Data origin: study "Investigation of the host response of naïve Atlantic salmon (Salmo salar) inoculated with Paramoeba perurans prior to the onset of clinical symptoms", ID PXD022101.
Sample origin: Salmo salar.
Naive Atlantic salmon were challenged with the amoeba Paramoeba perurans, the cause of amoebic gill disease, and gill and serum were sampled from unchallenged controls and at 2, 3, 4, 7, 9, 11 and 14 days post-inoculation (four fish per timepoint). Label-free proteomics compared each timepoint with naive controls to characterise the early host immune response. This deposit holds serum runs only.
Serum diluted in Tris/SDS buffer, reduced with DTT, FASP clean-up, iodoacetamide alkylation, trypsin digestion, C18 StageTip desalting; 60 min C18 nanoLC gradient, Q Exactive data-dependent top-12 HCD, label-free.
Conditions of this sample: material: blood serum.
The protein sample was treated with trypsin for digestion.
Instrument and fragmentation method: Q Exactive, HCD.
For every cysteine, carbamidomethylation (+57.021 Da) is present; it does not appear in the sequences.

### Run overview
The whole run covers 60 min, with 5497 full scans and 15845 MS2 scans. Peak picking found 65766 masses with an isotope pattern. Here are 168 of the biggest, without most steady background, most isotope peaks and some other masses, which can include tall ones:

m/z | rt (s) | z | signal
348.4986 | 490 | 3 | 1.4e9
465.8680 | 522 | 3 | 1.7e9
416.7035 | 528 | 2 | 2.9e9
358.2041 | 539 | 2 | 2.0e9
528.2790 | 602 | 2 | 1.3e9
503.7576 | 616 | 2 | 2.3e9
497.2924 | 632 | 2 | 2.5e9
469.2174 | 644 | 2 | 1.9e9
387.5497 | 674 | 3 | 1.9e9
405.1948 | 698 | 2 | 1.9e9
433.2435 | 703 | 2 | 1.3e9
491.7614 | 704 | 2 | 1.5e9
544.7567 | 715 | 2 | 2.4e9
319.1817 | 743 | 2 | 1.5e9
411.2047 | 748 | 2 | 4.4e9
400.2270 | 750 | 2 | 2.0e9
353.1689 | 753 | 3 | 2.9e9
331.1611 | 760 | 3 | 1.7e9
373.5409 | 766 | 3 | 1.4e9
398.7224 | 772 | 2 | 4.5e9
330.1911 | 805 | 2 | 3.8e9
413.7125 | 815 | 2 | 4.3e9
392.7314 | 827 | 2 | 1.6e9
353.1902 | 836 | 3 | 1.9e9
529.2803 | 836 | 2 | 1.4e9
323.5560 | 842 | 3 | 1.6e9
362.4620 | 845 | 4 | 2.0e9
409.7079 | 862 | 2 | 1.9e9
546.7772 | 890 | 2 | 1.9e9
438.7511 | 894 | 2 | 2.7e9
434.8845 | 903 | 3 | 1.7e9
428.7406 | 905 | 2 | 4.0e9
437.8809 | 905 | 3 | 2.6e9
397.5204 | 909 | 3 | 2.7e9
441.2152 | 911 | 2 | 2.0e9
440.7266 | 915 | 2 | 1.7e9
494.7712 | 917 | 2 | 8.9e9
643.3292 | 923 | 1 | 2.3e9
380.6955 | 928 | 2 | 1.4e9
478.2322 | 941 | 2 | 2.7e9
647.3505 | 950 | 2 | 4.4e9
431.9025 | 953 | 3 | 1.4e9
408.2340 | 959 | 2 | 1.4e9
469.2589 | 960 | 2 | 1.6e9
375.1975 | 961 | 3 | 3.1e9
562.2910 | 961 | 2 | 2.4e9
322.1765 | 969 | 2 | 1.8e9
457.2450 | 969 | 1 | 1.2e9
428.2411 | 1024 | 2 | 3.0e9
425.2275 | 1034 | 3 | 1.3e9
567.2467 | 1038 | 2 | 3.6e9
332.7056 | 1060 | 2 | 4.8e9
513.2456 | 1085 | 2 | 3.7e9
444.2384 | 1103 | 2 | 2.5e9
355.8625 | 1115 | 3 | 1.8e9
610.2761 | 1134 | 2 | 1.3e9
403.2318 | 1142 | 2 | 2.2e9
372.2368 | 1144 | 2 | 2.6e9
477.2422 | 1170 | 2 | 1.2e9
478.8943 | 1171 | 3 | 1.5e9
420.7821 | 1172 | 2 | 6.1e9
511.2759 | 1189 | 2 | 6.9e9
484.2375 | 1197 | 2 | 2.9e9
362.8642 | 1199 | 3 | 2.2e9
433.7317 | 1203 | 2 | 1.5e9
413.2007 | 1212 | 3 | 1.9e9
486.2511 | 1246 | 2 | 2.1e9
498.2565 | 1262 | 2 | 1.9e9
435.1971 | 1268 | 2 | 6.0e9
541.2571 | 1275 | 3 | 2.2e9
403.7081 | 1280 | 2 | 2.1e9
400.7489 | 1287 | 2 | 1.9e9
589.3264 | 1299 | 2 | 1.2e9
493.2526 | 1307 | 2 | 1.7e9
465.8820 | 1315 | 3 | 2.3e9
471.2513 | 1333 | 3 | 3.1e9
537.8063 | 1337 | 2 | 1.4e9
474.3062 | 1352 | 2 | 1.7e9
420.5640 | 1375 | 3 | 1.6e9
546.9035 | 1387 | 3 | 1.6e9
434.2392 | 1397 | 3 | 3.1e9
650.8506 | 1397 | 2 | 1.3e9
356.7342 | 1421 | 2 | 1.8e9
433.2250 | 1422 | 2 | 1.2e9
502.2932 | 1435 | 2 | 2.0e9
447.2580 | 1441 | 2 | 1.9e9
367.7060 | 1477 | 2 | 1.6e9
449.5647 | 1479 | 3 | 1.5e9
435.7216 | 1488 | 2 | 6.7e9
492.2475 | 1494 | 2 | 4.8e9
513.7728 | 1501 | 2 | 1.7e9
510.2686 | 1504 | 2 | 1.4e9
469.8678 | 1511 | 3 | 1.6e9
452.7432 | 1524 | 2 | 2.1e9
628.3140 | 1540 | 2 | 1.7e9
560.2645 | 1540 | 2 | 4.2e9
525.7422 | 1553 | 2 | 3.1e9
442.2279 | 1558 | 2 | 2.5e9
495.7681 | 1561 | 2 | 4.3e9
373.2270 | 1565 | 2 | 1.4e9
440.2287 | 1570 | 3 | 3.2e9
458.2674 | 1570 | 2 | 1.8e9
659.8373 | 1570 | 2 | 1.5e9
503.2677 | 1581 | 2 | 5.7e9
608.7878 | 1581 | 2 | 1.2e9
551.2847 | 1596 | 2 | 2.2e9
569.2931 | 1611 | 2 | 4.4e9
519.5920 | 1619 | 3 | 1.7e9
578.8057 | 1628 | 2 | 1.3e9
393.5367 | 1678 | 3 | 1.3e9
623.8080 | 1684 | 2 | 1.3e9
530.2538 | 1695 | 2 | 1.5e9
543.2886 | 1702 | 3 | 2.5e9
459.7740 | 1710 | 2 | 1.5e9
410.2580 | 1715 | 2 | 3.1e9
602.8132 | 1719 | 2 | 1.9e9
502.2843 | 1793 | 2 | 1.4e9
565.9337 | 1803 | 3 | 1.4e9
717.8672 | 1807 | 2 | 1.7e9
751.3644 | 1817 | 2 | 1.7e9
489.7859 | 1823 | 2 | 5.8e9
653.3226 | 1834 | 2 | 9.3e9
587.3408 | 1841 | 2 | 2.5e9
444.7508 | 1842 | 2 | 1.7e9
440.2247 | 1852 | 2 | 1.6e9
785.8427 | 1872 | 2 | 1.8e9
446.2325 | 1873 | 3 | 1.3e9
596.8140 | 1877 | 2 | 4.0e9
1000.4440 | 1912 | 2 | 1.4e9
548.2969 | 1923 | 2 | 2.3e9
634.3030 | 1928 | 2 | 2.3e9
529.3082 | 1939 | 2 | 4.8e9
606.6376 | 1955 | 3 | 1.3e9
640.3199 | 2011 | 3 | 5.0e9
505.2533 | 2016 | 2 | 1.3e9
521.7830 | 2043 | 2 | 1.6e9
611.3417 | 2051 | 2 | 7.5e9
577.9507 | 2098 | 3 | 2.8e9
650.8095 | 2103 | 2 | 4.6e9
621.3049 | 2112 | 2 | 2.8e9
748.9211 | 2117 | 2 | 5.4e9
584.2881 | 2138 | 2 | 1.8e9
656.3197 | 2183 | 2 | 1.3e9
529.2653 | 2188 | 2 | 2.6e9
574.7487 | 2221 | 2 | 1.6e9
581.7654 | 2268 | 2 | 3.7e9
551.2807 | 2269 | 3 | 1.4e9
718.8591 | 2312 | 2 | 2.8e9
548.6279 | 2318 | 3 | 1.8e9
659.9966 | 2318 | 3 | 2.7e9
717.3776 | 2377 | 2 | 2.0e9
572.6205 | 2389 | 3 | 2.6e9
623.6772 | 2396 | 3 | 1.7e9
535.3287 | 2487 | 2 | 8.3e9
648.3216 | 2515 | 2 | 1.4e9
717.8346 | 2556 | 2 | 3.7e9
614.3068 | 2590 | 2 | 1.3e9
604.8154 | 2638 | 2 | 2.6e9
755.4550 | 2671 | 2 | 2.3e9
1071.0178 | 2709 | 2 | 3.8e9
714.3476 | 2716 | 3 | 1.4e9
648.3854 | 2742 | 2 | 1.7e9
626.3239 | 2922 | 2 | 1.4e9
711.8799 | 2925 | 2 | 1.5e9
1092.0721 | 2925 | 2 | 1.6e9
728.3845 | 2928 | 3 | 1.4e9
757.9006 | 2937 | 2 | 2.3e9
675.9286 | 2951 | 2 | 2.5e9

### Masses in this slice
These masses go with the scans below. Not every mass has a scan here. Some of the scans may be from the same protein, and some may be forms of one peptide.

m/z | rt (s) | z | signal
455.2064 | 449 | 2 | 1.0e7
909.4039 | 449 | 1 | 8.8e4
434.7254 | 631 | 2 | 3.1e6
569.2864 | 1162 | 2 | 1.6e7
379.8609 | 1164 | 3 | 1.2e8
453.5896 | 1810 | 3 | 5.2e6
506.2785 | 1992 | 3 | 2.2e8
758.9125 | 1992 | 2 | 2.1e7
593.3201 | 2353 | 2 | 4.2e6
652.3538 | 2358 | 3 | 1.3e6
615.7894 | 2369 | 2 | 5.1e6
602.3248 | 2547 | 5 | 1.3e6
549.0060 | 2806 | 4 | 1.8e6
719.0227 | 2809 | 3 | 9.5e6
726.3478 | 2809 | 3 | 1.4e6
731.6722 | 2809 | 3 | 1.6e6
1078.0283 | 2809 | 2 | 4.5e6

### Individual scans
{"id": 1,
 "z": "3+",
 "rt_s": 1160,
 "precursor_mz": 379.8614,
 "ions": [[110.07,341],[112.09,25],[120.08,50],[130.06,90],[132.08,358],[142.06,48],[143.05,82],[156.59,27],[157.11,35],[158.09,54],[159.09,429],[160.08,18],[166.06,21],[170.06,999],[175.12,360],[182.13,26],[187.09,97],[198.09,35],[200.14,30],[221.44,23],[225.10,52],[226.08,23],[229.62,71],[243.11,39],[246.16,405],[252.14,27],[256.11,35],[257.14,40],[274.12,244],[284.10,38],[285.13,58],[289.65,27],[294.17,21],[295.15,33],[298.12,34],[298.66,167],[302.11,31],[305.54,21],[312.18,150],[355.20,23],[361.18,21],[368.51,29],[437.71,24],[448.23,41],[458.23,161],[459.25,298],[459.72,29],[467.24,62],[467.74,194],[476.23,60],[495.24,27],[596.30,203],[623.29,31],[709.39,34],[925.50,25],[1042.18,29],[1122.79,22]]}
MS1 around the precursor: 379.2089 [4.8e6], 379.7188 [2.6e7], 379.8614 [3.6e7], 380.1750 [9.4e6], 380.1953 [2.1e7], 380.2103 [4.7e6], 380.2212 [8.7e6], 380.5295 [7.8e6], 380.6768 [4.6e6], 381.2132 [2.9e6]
Possible sequences: {"WQNIHFHR": "99%"}
From: Calcium/calmodulin-dependent protein kinase type II delta chain (KCC2D, C0PUT9)
Assigned peaks:
- y_1, 175.12
- y_2, 312.18
- y_2(2+), 156.59
- y_3, 459.25
- y_4, 596.30
- y_4(2+), 298.66
- y_5, 709.39
- y_5(2+), 355.20
- y_1-H2O, 157.11
- y_1-NH3, 158.09
- y_2-NH3, 295.15
- y_7-NH3(2+), 467.74
- b_2-NH3, 298.12
- int(QN), 243.11
- int(HF-CO), 257.14
- int(HF), 285.13
- immonium H, 110.07
- immonium R-NH3, 112.09
- immonium F, 120.08
- immonium W, 159.09

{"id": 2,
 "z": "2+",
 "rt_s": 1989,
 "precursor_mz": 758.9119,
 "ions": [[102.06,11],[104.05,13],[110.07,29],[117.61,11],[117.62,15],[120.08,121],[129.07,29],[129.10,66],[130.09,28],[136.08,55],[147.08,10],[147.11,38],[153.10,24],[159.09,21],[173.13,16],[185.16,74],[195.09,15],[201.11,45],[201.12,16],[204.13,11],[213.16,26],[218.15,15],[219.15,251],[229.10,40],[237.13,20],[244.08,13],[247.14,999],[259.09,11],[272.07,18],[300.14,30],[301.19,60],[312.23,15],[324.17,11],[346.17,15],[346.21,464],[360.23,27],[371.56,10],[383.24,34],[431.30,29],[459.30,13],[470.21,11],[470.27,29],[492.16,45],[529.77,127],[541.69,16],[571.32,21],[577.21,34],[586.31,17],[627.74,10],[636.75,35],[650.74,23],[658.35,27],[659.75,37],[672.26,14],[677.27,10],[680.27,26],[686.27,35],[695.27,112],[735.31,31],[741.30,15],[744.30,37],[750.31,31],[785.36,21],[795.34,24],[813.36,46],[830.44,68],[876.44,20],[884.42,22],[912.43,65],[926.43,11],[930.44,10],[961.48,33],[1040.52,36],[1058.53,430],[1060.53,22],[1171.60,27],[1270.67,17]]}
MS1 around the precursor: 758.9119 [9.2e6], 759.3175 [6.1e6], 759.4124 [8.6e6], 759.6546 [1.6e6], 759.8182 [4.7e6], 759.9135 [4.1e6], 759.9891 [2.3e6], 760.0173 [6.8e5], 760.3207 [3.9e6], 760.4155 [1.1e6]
Possible sequences: {"VFVIPMATSTSHVK": "99%"}
From: Pentraxin family member (LOC100136583, P79905)
Assigned peaks:
- y_1, 147.11
- y_3, 383.24
- y_4, 470.27
- y_5, 571.32
- y_6, 658.35
- y_8, 830.44
- y_9, 961.48
- y_10, 1058.53
- y_10(2+), 529.77
- y_11, 1171.60
- y_11(2+), 586.31
- y_12, 1270.67
- b_2, 247.14
- b_3, 346.21
- b_4, 459.30
- y_1-H2O, 129.10
- y_1-NH3, 130.09
- y_10-H2O, 1040.52
- a_2, 219.15
- a_4, 431.30
- int(VI-CO), 185.16
- int(PM-CO), 201.11
- int(VI), 213.16
- int(PM), 229.10
- int(HV), 237.13
- int(PMA), 300.14
- int(SHV), 324.17
- int(FVI), 360.23
- immonium M, 104.05
- immonium H, 110.07
- immonium F, 120.08

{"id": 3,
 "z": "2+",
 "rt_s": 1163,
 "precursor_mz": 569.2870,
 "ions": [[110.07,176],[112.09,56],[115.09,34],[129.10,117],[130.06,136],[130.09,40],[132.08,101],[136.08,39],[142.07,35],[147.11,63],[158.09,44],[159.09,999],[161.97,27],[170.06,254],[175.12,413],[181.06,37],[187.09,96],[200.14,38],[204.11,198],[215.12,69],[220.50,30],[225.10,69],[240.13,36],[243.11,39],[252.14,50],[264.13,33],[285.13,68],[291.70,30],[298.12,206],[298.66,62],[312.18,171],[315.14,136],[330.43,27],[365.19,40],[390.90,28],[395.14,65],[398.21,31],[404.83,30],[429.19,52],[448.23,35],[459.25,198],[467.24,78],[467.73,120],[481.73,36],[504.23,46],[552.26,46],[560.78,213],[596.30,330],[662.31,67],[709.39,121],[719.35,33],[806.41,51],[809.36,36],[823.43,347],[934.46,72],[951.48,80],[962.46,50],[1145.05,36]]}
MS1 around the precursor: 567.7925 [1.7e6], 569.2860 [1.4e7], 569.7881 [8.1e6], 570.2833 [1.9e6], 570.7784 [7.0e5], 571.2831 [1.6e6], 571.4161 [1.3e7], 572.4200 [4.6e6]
Same neutral mass as scan 1, in a different charge state and at about the same time. Recurring here: scan 1's y_1, y_2, y_3, y_4, y_4(2+) and y_5.
Possible sequences: {"WQNIHFHR": "99%"}
From: Calcium/calmodulin-dependent protein kinase type II delta chain (KCC2D, C0PUT9)
Assigned peaks:
- y_1, 175.12
- y_2, 312.18
- y_3, 459.25
- y_4, 596.30
- y_4(2+), 298.66
- y_5, 709.39
- y_6, 823.43
- y_7, 951.48
- b_2, 315.14
- b_3, 429.19
- y_1-NH3, 158.09
- y_6-NH3, 806.41
- y_7-NH3, 934.46
- y_7-NH3(2+), 467.73
- b_2-NH3, 298.12
- b_5-NH3, 662.31
- p-NH3(2+), 560.78
- int(QN), 243.11
- int(HF), 285.13
- int(NIH), 365.19
- immonium H, 110.07
- immonium R-NH3, 112.09
- immonium W, 159.09

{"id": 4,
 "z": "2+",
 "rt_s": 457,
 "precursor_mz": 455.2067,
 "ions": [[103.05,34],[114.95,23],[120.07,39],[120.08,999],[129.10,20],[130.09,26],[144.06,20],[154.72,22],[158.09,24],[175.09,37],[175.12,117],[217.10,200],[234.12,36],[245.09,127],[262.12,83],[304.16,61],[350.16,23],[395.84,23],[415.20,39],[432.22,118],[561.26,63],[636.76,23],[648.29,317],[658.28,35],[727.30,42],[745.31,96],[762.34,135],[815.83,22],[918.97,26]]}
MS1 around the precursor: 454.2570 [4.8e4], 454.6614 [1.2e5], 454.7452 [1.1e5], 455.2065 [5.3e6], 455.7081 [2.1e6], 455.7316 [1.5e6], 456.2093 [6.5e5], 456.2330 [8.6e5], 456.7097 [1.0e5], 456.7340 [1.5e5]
Possible sequences: {"FNSEQER": "99%"}
From: Pentraxin family member (LOC100136583, P79905)
Assigned peaks:
- y_1, 175.12
- y_2, 304.16
- y_3, 432.22
- y_4, 561.26
- y_5, 648.29
- y_6, 762.34
- b_2, 262.12
- y_1-NH3, 158.09
- y_3-NH3, 415.20
- y_6-NH3, 745.31
- b_2-NH3, 245.09
- a_2, 234.12
- immonium F, 120.08

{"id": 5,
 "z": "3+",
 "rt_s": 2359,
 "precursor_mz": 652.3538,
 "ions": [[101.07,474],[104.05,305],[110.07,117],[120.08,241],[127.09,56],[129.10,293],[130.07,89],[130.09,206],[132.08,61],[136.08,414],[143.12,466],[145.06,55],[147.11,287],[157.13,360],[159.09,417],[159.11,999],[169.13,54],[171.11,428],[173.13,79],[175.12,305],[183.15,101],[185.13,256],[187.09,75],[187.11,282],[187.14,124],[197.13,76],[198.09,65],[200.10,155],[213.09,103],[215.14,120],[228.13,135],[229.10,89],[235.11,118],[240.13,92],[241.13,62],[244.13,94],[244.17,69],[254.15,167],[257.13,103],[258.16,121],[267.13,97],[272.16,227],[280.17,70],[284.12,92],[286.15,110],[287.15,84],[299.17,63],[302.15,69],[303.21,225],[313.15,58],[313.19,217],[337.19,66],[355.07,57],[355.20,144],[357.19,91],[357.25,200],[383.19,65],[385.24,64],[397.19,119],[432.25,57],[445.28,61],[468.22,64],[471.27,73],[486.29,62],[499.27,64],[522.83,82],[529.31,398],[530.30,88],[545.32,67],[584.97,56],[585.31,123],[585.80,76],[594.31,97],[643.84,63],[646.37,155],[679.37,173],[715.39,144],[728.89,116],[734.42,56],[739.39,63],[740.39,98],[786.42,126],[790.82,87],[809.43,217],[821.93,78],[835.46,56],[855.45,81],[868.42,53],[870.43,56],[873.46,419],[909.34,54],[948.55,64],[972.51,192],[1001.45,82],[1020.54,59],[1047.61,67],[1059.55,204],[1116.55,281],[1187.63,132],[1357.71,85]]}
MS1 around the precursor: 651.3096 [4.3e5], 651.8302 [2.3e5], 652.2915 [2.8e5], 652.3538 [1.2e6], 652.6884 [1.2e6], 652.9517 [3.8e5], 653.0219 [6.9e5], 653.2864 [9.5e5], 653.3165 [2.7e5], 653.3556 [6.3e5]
Possible sequences: {"LAQWVAVQSVSAWPEKR": "99%"}
From: Cytosolic non-specific dipeptidase (LOC106588296, A0A1S3PZH2)
Assigned peaks:
- y_1, 175.12
- y_2, 303.21
- y_4, 529.31
- y_5, 715.39
- y_6, 786.42
- y_7, 873.46
- y_8, 972.51
- y_9, 1059.55
- y_10, 1187.63
- y_10(2+), 594.31
- y_11(2+), 643.84
- y_12, 1357.71
- y_12(2+), 679.37
- y_13(2+), 728.89
- y_14(2+), 821.93
- b_2, 185.13
- b_3, 313.19
- b_4, 499.27
- y_7-H2O, 855.45
- y_10-H2O(2+), 585.31
- y_10-NH3(2+), 585.80
- a_2, 157.13
- a_4, 471.27
- int(AVQ), 299.17
- int(PEK-H2O), 337.19
- int(PEK), 355.20
- immonium Q, 101.07
- immonium W, 159.09

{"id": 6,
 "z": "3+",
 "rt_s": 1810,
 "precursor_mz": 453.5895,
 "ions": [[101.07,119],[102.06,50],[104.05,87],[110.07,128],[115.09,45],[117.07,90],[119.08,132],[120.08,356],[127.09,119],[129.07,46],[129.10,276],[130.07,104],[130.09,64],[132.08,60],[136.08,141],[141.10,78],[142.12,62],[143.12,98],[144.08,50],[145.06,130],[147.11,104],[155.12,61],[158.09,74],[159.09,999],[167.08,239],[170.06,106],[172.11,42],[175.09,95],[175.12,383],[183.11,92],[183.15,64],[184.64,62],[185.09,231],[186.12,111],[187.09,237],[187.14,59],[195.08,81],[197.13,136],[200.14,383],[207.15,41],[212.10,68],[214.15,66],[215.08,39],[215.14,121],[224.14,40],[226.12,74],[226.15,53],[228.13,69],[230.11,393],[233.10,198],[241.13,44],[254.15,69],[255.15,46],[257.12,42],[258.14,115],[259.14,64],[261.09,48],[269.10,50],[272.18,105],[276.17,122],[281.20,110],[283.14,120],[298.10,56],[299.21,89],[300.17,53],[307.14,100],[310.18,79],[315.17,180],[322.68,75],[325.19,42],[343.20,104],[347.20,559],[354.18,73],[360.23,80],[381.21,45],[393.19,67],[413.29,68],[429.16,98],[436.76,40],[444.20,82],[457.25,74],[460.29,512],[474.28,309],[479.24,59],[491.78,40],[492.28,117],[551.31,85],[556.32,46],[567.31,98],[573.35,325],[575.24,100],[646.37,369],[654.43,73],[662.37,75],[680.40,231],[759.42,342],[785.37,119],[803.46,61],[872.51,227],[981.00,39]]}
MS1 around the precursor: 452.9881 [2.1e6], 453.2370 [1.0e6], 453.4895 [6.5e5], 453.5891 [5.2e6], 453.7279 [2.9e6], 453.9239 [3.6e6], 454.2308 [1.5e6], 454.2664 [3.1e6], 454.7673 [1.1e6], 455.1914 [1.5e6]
Possible sequences: {"SGLTQLWVNGKR": "99%"}
From: Pentraxin family member (LOC100136583, P79905)
Assigned peaks:
- y_1, 175.12
- y_3, 360.23
- y_4, 474.28
- y_5, 573.35
- y_6, 759.42
- y_7, 872.51
- y_7(2+), 436.76
- y_9(2+), 551.31
- b_2, 145.06
- b_3, 258.14
- y_1-NH3, 158.09
- y_3-NH3(2+), 172.11
- y_4-NH3, 457.25
- y_5-NH3, 556.32
- y_8-NH3(2+), 492.28
- a_2, 117.07
- int(NGK), 300.17
- int(LTQ-H2O), 325.19
- int(LTQ), 343.20
- immonium Q, 101.07
- immonium W, 159.09

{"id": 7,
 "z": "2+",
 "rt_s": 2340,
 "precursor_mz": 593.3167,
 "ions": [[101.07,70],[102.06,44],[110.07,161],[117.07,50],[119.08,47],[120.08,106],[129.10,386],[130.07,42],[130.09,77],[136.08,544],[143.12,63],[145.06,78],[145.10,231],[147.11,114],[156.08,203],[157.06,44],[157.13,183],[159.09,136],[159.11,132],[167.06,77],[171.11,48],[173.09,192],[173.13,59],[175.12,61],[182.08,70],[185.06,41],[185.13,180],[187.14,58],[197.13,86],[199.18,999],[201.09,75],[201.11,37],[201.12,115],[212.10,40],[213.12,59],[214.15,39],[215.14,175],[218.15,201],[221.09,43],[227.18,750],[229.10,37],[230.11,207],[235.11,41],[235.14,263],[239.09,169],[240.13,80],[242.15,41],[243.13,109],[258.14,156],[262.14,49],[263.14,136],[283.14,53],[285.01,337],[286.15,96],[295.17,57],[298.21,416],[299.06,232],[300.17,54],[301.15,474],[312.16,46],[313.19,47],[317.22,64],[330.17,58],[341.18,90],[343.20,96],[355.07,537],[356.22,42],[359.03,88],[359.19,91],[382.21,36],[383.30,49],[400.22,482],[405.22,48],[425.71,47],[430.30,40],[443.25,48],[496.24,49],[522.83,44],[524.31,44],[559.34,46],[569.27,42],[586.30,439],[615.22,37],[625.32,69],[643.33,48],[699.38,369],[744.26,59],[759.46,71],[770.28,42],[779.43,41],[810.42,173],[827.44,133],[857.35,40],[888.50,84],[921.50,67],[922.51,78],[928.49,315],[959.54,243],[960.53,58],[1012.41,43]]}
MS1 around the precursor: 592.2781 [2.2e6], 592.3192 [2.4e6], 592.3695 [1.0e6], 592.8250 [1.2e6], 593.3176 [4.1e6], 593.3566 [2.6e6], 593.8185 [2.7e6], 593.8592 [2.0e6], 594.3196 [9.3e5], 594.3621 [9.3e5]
Compared with scan 6, the neutral mass is about 173.13 Da lighter. Recurring here: that scan's b_2 and b_3. Shifted by that mass: that scan's y_4 to 301.15 (y_3 here), y_5 to 400.22 (y_4 here), y_6 to 586.30 (y_5 here), y_7 to 699.38 (y_6 here).
Possible sequences: {"SGLTQLWVN[Ammonia-loss]GK": "75%"}
From: Pentraxin family member (LOC100136583, P79905), if the peptide is right
Assigned peaks:
- y_1, 147.11
- y_3, 301.15
- y_4, 400.22
- y_5, 586.30
- y_6, 699.38
- y_7, 827.44
- y_8, 928.49
- b_2, 145.06
- b_3, 258.14
- b_4, 359.19
- y_1-H2O, 129.10
- y_1-NH3, 130.09
- y_3-H2O, 283.14
- y_4-H2O, 382.21
- y_5-NH3, 569.27
- y_7-NH3, 810.42
- b_3-H2O, 240.13
- b_4-H2O, 341.18
- a_2, 117.07
- int(LTQ), 343.20
- immonium Q, 101.07
- immonium W, 159.09

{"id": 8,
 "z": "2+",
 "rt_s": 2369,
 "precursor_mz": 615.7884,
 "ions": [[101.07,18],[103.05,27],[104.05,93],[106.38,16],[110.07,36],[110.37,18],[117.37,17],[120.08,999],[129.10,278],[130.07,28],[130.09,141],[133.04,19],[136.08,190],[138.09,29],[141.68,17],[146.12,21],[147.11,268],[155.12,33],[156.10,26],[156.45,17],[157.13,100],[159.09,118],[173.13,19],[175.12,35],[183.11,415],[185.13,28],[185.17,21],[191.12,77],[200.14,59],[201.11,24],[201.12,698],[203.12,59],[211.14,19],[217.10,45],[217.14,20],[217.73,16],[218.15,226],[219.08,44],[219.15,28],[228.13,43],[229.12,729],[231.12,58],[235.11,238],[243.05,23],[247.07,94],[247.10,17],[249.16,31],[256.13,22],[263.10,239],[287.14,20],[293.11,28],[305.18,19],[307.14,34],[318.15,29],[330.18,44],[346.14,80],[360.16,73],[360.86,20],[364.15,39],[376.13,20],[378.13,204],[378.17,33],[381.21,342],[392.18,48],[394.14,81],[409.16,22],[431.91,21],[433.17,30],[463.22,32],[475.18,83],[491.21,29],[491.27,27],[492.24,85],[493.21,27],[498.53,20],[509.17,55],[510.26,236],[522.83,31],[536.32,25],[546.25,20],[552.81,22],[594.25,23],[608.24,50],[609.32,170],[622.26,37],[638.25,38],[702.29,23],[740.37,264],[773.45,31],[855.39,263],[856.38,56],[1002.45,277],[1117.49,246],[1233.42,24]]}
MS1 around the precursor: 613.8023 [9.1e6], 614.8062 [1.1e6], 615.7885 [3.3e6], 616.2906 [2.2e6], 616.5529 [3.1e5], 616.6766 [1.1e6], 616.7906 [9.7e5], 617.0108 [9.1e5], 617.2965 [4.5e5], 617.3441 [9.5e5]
Possible sequences: {"IDFDMVEYAK": "99%"}
From: Cytosolic non-specific dipeptidase (LOC106588296, A0A1S3PZH2)
Assigned peaks:
- y_1, 147.11
- y_2, 218.15
- y_3, 381.21
- y_4, 510.26
- y_5, 609.32
- y_6, 740.37
- y_7, 855.39
- y_8, 1002.45
- y_9, 1117.49
- b_2, 229.12
- b_4, 491.21
- y_1-H2O, 129.10
- y_1-NH3, 130.09
- y_2-H2O, 200.14
- y_4-H2O, 492.24
- a_2, 201.12
- a_4, 463.22
- int(MV-CO), 203.12
- int(DM-CO), 219.08
- int(MV), 231.12
- int(YA), 235.11
- int(DM), 247.07
- int(DF), 263.10
- int(EY), 293.11
- int(DMV), 346.14
- int(MVE), 360.16
- int(EYA), 364.15
- int(DFD), 378.13
- int(VEY), 392.18
- int(FDM), 394.14
- int(DMVE), 475.18
- int(DFDM), 509.17
- immonium M, 104.05
- immonium F, 120.08
- immonium Y, 136.08

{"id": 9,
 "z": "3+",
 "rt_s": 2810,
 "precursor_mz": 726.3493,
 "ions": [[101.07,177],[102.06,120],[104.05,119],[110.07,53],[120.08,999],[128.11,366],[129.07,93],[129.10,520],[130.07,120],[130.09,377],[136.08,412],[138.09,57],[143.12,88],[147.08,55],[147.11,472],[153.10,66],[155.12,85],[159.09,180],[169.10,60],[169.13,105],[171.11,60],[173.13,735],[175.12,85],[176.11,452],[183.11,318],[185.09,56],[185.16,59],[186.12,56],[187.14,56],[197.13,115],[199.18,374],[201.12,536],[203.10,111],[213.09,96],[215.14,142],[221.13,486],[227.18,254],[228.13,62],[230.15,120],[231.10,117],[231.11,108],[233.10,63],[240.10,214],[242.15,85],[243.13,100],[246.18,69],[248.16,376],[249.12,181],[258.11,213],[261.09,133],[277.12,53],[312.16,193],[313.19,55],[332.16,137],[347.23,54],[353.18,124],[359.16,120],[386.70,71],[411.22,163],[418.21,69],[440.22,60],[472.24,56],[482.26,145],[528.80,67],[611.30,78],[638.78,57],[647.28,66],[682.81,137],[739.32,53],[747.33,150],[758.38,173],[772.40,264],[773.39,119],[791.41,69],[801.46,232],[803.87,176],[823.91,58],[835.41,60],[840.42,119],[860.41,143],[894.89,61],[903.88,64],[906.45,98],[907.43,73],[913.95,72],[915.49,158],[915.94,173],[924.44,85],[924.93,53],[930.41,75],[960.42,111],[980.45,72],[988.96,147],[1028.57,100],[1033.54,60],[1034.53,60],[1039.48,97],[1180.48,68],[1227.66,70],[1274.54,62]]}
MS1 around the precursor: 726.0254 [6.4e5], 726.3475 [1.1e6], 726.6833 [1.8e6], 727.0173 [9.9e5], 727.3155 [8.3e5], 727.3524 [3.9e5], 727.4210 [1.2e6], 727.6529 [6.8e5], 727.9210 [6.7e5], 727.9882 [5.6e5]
Possible sequences: {"VTEQLIEAINNGDFEAYTK + a sodium ion in place of a proton (+21.982 Da) (site open)": "90%"}
From: Calcium/calmodulin-dependent protein kinase type II delta chain (KCC2D, C0PUT9)
Assigned peaks:
- y_1, 147.11
- y_2, 248.16
- y_3, 411.22
- y_4, 482.26
- y_5, 611.30
- y_6, 758.38
- y_10, 1180.48
- y_11(2+), 647.28
- y_12(2+), 682.81
- y_13(2+), 747.33
- y_14(2+), 803.87
- y_15(2+), 860.41
- y_16(2+), 924.44
- y_17(2+), 988.96
- y_18(2+), 1039.48
- b_2, 201.12
- y_1-H2O, 129.10
- y_1-NH3, 130.09
- y_2-H2O, 230.15
- y_11-NH3(2+), 638.78
- y_16-NH3(2+), 915.94
- y_17-NH3(2+), 980.45
- b_2-H2O, 183.11
- b_3-H2O, 312.16
- b_4-H2O, 440.22
- a_2, 173.13
- int(LI-CO), 199.18
- int(TE-CO), 203.10
- int(TE-H2O), 213.09
- int(IE-CO), 215.14
- int(LI), 227.18
- int(IN), 228.13
- int(TE), 231.10
- int(EQ-H2O), 240.10
- int(QL), 242.15
- int(IE), 243.13
- int(FE-CO), 249.12
- int(EQ), 258.11
- int(FE), 277.12
- int(TEQ), 359.16
- int(TEQL), 472.24
- immonium Q, 101.07
- immonium E, 102.06
- immonium F, 120.08
- immonium Y, 136.08

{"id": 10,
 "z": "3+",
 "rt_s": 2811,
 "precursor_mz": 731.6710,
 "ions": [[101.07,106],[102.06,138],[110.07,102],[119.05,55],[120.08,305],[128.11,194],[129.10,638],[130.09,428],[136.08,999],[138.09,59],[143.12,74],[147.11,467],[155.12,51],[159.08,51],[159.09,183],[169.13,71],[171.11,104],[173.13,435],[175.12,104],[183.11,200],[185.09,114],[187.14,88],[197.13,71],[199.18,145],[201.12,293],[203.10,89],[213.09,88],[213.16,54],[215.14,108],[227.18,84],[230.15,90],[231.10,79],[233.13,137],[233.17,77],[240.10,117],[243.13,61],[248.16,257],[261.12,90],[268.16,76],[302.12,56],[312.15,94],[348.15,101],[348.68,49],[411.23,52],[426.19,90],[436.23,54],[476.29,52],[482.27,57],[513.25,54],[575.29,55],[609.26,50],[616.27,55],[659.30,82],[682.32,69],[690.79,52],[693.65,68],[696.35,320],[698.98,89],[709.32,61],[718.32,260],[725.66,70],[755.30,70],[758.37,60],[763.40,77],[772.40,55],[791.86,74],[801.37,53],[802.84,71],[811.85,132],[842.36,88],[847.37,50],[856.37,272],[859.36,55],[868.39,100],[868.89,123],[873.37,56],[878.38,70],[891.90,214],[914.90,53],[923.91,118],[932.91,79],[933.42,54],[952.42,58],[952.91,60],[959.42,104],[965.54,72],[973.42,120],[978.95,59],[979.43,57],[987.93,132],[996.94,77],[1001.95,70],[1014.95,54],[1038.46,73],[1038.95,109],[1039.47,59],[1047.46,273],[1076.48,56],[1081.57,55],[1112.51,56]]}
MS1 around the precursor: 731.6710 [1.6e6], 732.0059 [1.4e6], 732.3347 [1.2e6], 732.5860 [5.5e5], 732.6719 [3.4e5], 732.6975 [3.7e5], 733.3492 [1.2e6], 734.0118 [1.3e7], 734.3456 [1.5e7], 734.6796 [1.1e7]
Against scan 9, this peptide measures about 15.97 Da heavier. Recurring here: scan 9's b_2, y_1, y_2, y_3, y_4 and y_6. Moved by the same mass, divided by the ion's charge: that scan's y_13(2+) to 755.30, y_14(2+) to 811.85, y_15(2+) to 868.39, y_17(2+) to 996.94, y_18(2+) to 1047.46.
Possible sequences: {"VTEQLIEAINNGDFEAYTK with a calcium ion in place of two protons (+37.947 Da); the site is not settled": "90%"}
From: Calcium/calmodulin-dependent protein kinase type II delta chain (KCC2D, C0PUT9)
Assigned peaks:
- y_1, 147.11
- y_2, 248.16
- y_3, 411.23
- y_4, 482.27
- y_6, 758.37
- y_13(2+), 755.30
- y_14(2+), 811.85
- y_15(2+), 868.39
- y_17(2+), 996.94
- y_18(2+), 1047.46
- b_2, 201.12
- y_1-H2O, 129.10
- y_1-NH3, 130.09
- y_2-H2O, 230.15
- y_7-NH3, 856.37
- y_14-H2O(2+), 802.84
- y_16-NH3(2+), 923.91
- y_17-H2O(2+), 987.93
- y_18-H2O(2+), 1038.46
- y_18-NH3(2+), 1038.95
- b_2-H2O, 183.11
- b_3-H2O, 312.15
- a_2, 173.13
- p-H2O(3+), 725.66
- int(LI-CO), 199.18
- int(TE-CO), 203.10
- int(TE-H2O), 213.09
- int(LI), 227.18
- int(TE), 231.10
- int(FEA), 348.15
- immonium Q, 101.07
- immonium E, 102.06
- immonium F, 120.08
- immonium Y, 136.08
- y_15(2+)+i, 868.89

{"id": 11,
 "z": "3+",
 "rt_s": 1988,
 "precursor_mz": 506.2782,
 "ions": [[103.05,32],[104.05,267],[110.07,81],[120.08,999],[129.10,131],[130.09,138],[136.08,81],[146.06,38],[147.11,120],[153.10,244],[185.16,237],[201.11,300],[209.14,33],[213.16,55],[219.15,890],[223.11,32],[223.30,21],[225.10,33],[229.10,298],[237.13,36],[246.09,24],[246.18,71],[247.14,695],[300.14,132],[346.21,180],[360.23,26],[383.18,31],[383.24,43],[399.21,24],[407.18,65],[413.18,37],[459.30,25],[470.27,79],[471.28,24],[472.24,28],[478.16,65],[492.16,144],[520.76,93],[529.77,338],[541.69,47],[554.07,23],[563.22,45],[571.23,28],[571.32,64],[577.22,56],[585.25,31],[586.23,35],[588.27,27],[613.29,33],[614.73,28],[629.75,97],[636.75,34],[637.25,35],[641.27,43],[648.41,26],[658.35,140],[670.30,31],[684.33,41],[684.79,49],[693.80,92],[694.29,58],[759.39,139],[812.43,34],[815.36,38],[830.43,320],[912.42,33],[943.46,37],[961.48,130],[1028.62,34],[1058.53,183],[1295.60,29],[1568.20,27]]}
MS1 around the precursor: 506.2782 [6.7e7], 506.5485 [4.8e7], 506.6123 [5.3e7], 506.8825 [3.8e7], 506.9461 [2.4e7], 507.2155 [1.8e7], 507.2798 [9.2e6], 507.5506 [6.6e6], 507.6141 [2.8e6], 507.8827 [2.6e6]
Same neutral mass as scan 2, in a different charge state and at about the same time. Shared peaks include that scan's y_3, y_4, y_5, y_6, y_8, y_9, y_10 and y_10(2+).
Possible sequences: {"VFVIPMATSTSHVK": "99%"}
From: Pentraxin family member (LOC100136583, P79905)
Assigned peaks:
- y_1, 147.11
- y_2, 246.18
- y_3, 383.24
- y_4, 470.27
- y_5, 571.32
- y_6, 658.35
- y_7, 759.39
- y_8, 830.43
- y_9, 961.48
- y_10, 1058.53
- y_10(2+), 529.77
- b_2, 247.14
- b_3, 346.21
- b_4, 459.30
- y_1-H2O, 129.10
- y_1-NH3, 130.09
- y_8-H2O, 812.43
- y_9-H2O(2+), 472.24
- y_10-H2O(2+), 520.76
- a_2, 219.15
- int(VI-CO), 185.16
- int(PM-CO), 201.11
- int(HV-CO), 209.14
- int(VI), 213.16
- int(SH), 225.10
- int(PM), 229.10
- int(HV), 237.13
- int(PMA), 300.14
- int(FVI), 360.23
- int(STSH), 413.18
- immonium M, 104.05
- immonium H, 110.07
- immonium F, 120.08

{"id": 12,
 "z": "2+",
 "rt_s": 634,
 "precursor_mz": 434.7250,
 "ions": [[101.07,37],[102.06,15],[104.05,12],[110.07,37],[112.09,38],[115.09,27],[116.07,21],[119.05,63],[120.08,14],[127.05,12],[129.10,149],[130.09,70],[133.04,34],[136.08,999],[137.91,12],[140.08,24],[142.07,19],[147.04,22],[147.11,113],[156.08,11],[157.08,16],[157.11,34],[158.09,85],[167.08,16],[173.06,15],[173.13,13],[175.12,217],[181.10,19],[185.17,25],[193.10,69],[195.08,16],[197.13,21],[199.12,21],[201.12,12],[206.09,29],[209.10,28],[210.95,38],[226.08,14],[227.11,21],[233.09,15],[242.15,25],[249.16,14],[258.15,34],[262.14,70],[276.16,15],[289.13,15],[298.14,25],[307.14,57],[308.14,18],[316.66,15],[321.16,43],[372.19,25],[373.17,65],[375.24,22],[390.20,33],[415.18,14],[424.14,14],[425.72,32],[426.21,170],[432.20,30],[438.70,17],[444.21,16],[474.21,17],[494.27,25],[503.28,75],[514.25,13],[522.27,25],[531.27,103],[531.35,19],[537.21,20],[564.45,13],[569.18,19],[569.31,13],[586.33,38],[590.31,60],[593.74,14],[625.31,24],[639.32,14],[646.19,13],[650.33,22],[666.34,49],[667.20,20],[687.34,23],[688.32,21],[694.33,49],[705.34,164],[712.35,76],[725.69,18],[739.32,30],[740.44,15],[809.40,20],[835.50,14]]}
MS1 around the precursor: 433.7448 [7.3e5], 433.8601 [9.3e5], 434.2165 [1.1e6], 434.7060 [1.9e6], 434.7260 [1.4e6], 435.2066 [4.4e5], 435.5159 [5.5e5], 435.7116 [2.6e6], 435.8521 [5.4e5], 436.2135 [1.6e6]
Possible sequences: {"RSMGVYR": "99%"}
From: Pentraxin family member (LOC100136583, P79905)
Assigned peaks:
- y_1, 175.12
- y_4, 494.27
- y_5, 625.31
- y_6, 712.35
- b_4, 432.20
- b_5, 531.27
- b_6, 694.33
- y_1-H2O, 157.11
- y_1-NH3, 158.09
- y_2-NH3, 321.16
- b_2-NH3, 227.11
- b_4-NH3, 415.18
- b_5-NH3, 514.25
- a_6, 666.34
- p-H2O(2+), 425.72
- p-NH3(2+), 426.21
- immonium M, 104.05
- immonium R-NH3, 112.09
- immonium Y, 136.08

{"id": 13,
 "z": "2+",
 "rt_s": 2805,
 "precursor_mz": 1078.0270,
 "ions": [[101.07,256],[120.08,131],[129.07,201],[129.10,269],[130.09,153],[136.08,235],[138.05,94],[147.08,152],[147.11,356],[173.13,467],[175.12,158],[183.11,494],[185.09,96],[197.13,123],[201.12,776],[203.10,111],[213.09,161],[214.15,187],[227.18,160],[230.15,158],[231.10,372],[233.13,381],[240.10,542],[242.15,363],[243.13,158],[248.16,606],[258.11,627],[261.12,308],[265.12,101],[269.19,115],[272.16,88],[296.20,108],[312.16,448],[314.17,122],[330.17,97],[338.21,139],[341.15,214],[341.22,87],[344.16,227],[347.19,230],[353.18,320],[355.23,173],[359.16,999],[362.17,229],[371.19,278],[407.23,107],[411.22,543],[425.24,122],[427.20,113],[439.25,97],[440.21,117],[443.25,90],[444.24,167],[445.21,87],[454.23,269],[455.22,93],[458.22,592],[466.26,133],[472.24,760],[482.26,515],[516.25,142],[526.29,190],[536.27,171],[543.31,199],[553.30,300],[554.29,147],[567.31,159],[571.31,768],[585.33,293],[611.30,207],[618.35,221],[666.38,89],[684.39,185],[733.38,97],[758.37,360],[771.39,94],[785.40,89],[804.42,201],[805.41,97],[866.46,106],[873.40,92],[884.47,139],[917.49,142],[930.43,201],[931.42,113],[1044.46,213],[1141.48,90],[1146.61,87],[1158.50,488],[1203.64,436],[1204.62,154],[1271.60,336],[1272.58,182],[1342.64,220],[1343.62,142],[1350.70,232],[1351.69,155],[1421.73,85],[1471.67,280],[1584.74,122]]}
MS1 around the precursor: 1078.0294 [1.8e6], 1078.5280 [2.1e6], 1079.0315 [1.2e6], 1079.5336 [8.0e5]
Compared with scan 9, the neutral mass is about 21.99 Da lighter. Shared peaks include that scan's b_2, y_1, y_2, y_3, y_4, y_5 and y_6. Shifted by that mass: scan 9's y_10 to 1158.50.
Possible sequences: {"VTEQLIEAINNGDFEAYTK": "99%"}
From: Calcium/calmodulin-dependent protein kinase type II delta chain (KCC2D, C0PUT9)
Assigned peaks:
- y_1, 147.11
- y_2, 248.16
- y_3, 411.22
- y_4, 482.26
- y_5, 611.30
- y_6, 758.37
- y_7, 873.40
- y_8, 930.43
- y_9, 1044.46
- y_10, 1158.50
- y_11, 1271.60
- y_12, 1342.64
- y_13, 1471.67
- y_14, 1584.74
- b_2, 201.12
- b_3, 330.17
- b_4, 458.22
- b_5, 571.31
- b_6, 684.39
- b_8, 884.47
- y_1-H2O, 129.10
- y_1-NH3, 130.09
- y_2-H2O, 230.15
- y_10-NH3, 1141.48
- b_2-H2O, 183.11
- b_3-H2O, 312.16
- b_4-H2O, 440.21
- b_5-H2O, 553.30
- b_5-NH3, 554.29
- b_6-H2O, 666.38
- b_8-H2O, 866.46
- a_2, 173.13
- a_5, 543.31
- int(TE-CO), 203.10
- int(TE-H2O), 213.09
- int(QL-CO), 214.15
- int(LI), 227.18
- int(TE), 231.10
- int(EQ-H2O), 240.10
- int(QL), 242.15
- int(IE), 243.13
- int(EQ), 258.11
- int(YT), 265.12
- int(IEA), 314.17
- int(TEQ-H2O), 341.15
- int(EQL-H2O), 353.18
- int(QLI), 355.23
- int(TEQ), 359.16
- int(EQL), 371.19
- int(TEQL), 472.24
- immonium Q, 101.07
- immonium F, 120.08
- immonium Y, 136.08

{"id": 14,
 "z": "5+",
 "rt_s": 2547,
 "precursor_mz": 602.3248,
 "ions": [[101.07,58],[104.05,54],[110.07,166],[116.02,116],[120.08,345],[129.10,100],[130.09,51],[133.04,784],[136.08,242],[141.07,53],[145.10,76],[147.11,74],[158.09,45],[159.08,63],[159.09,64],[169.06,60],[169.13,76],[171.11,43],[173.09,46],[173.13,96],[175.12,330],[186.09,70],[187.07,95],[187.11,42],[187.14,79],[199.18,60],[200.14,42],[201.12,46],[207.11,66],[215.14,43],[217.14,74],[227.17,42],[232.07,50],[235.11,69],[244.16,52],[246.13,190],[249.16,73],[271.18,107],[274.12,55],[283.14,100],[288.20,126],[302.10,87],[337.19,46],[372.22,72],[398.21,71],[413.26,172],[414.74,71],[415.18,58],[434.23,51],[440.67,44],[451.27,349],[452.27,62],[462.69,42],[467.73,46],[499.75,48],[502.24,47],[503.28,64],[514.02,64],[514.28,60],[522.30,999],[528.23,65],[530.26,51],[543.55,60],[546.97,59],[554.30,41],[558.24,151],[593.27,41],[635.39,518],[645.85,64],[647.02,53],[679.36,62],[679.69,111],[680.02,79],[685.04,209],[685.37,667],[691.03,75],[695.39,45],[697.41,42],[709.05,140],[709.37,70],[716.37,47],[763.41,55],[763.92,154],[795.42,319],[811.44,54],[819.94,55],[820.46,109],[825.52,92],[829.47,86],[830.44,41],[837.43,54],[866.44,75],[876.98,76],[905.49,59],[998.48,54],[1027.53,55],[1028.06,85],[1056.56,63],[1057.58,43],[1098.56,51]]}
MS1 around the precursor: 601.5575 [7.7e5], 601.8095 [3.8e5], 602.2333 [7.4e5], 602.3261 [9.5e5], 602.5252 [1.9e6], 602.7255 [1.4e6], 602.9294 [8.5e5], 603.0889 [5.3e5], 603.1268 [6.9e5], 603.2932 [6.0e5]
Possible sequences: {"QGPVHTILLNPHVHLIGEDAACIAYIR": "90%"}
From: Calcium/calmodulin-dependent protein kinase type II delta chain (KCC2D, C0PUT9)
Assigned peaks:
- y_1, 175.12
- y_2, 288.20
- y_3, 451.27
- y_4, 522.30
- y_5, 635.39
- y_6, 795.42
- y_6(2+), 398.21
- y_7, 866.44
- y_22(3+), 830.44
- b_2, 186.09
- b_3, 283.14
- b_19(3+), 691.03
- y_2-NH3, 271.18
- y_3-NH3, 434.23
- b_2-NH3, 169.06
- b_5-NH3, 502.24
- b_7-NH3, 716.37
- b_8-NH3, 829.47
- b_8-H2O(2+), 414.74
- b_12-NH3(2+), 645.85
- b_13-NH3(2+), 695.39
- b_14-NH3(2+), 763.92
- b_15-NH3(2+), 820.46
- b_16-NH3(2+), 876.98
- b_17-NH3(2+), 905.49
- b_19-NH3(2+), 1027.53
- a_1, 101.07
- a_2, 158.09
- int(GE-CO), 159.08
- int(IG), 171.11
- int(GE), 187.07
- int(TI-CO), 187.14
- int(IL-CO), 199.18
- int(AY-CO), 207.11
- int(TI), 215.14
- int(IL), 227.17
- int(AC), 232.07
- int(AY), 235.11
- int(CI-CO), 246.13
- int(CI), 274.12
- int(GED), 302.10
- int(IGED), 415.18
- immonium H, 110.07
- immonium C(cam), 133.04
- immonium Y, 136.08

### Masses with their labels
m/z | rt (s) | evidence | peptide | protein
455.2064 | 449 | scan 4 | FNSEQER | Pentraxin family member (P79905)
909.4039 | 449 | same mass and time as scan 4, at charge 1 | FNSEQER | Pentraxin family member (P79905)
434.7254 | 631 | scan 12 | RSMGVYR | Pentraxin family member (P79905)
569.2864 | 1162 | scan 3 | WQNIHFHR | KCC2D
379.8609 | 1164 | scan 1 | WQNIHFHR | KCC2D
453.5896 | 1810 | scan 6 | SGLTQLWVNGKR | Pentraxin family member (P79905)
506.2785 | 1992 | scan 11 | VFVIPMATSTSHVK | Pentraxin family member (P79905)
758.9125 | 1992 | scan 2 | VFVIPMATSTSHVK | Pentraxin family member (P79905)
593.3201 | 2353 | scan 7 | SGLTQLWVN[Ammonia-loss]GK (uncertain) | Pentraxin family member (P79905), if the peptide is right
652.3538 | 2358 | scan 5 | LAQWVAVQSVSAWPEKR | Cytosolic non-specific dipeptidase (A0A1S3PZH2)
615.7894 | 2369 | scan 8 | IDFDMVEYAK | Cytosolic non-specific dipeptidase (A0A1S3PZH2)
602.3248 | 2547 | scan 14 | QGPVHTILLNPHVHLIGEDAACIAYIR | KCC2D
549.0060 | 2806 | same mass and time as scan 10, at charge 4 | VTEQLIEAINNGDFEAYTK plus a calcium ion in place of two protons (+37.947 Da), site not determined | KCC2D
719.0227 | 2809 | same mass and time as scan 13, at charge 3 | VTEQLIEAINNGDFEAYTK | KCC2D
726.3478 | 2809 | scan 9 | VTEQLIEAINNGDFEAYTK and a sodium ion in place of a proton (+21.982 Da), position not fixed by the fragments | KCC2D
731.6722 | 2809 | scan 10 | VTEQLIEAINNGDFEAYTK + a calcium ion in place of two protons (+37.947 Da) (site open) | KCC2D
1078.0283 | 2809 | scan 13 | VTEQLIEAINNGDFEAYTK | KCC2D

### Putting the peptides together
- Scans 1, 3, 9, 10, 13 and 14: 3 peptides of Calcium/calmodulin-dependent protein kinase type II delta chain (KCC2D, C0PUT9). These scans cover residues 103-121, 158-184 and 213-220 of its 229 residues.
- Scans 2, 4, 6, 11 and 12: 4 peptides of Pentraxin family member (LOC100136583, P79905). These scans cover residues 32-45, 63-69, 90-96 and 127-138 of its 236 residues. Scan 7 may belong here too.
- Scans 5 and 8: 2 peptides of Cytosolic non-specific dipeptidase (LOC106588296, A0A1S3PZH2). These scans cover residues 22-38 and 280-289 of its 474 residues.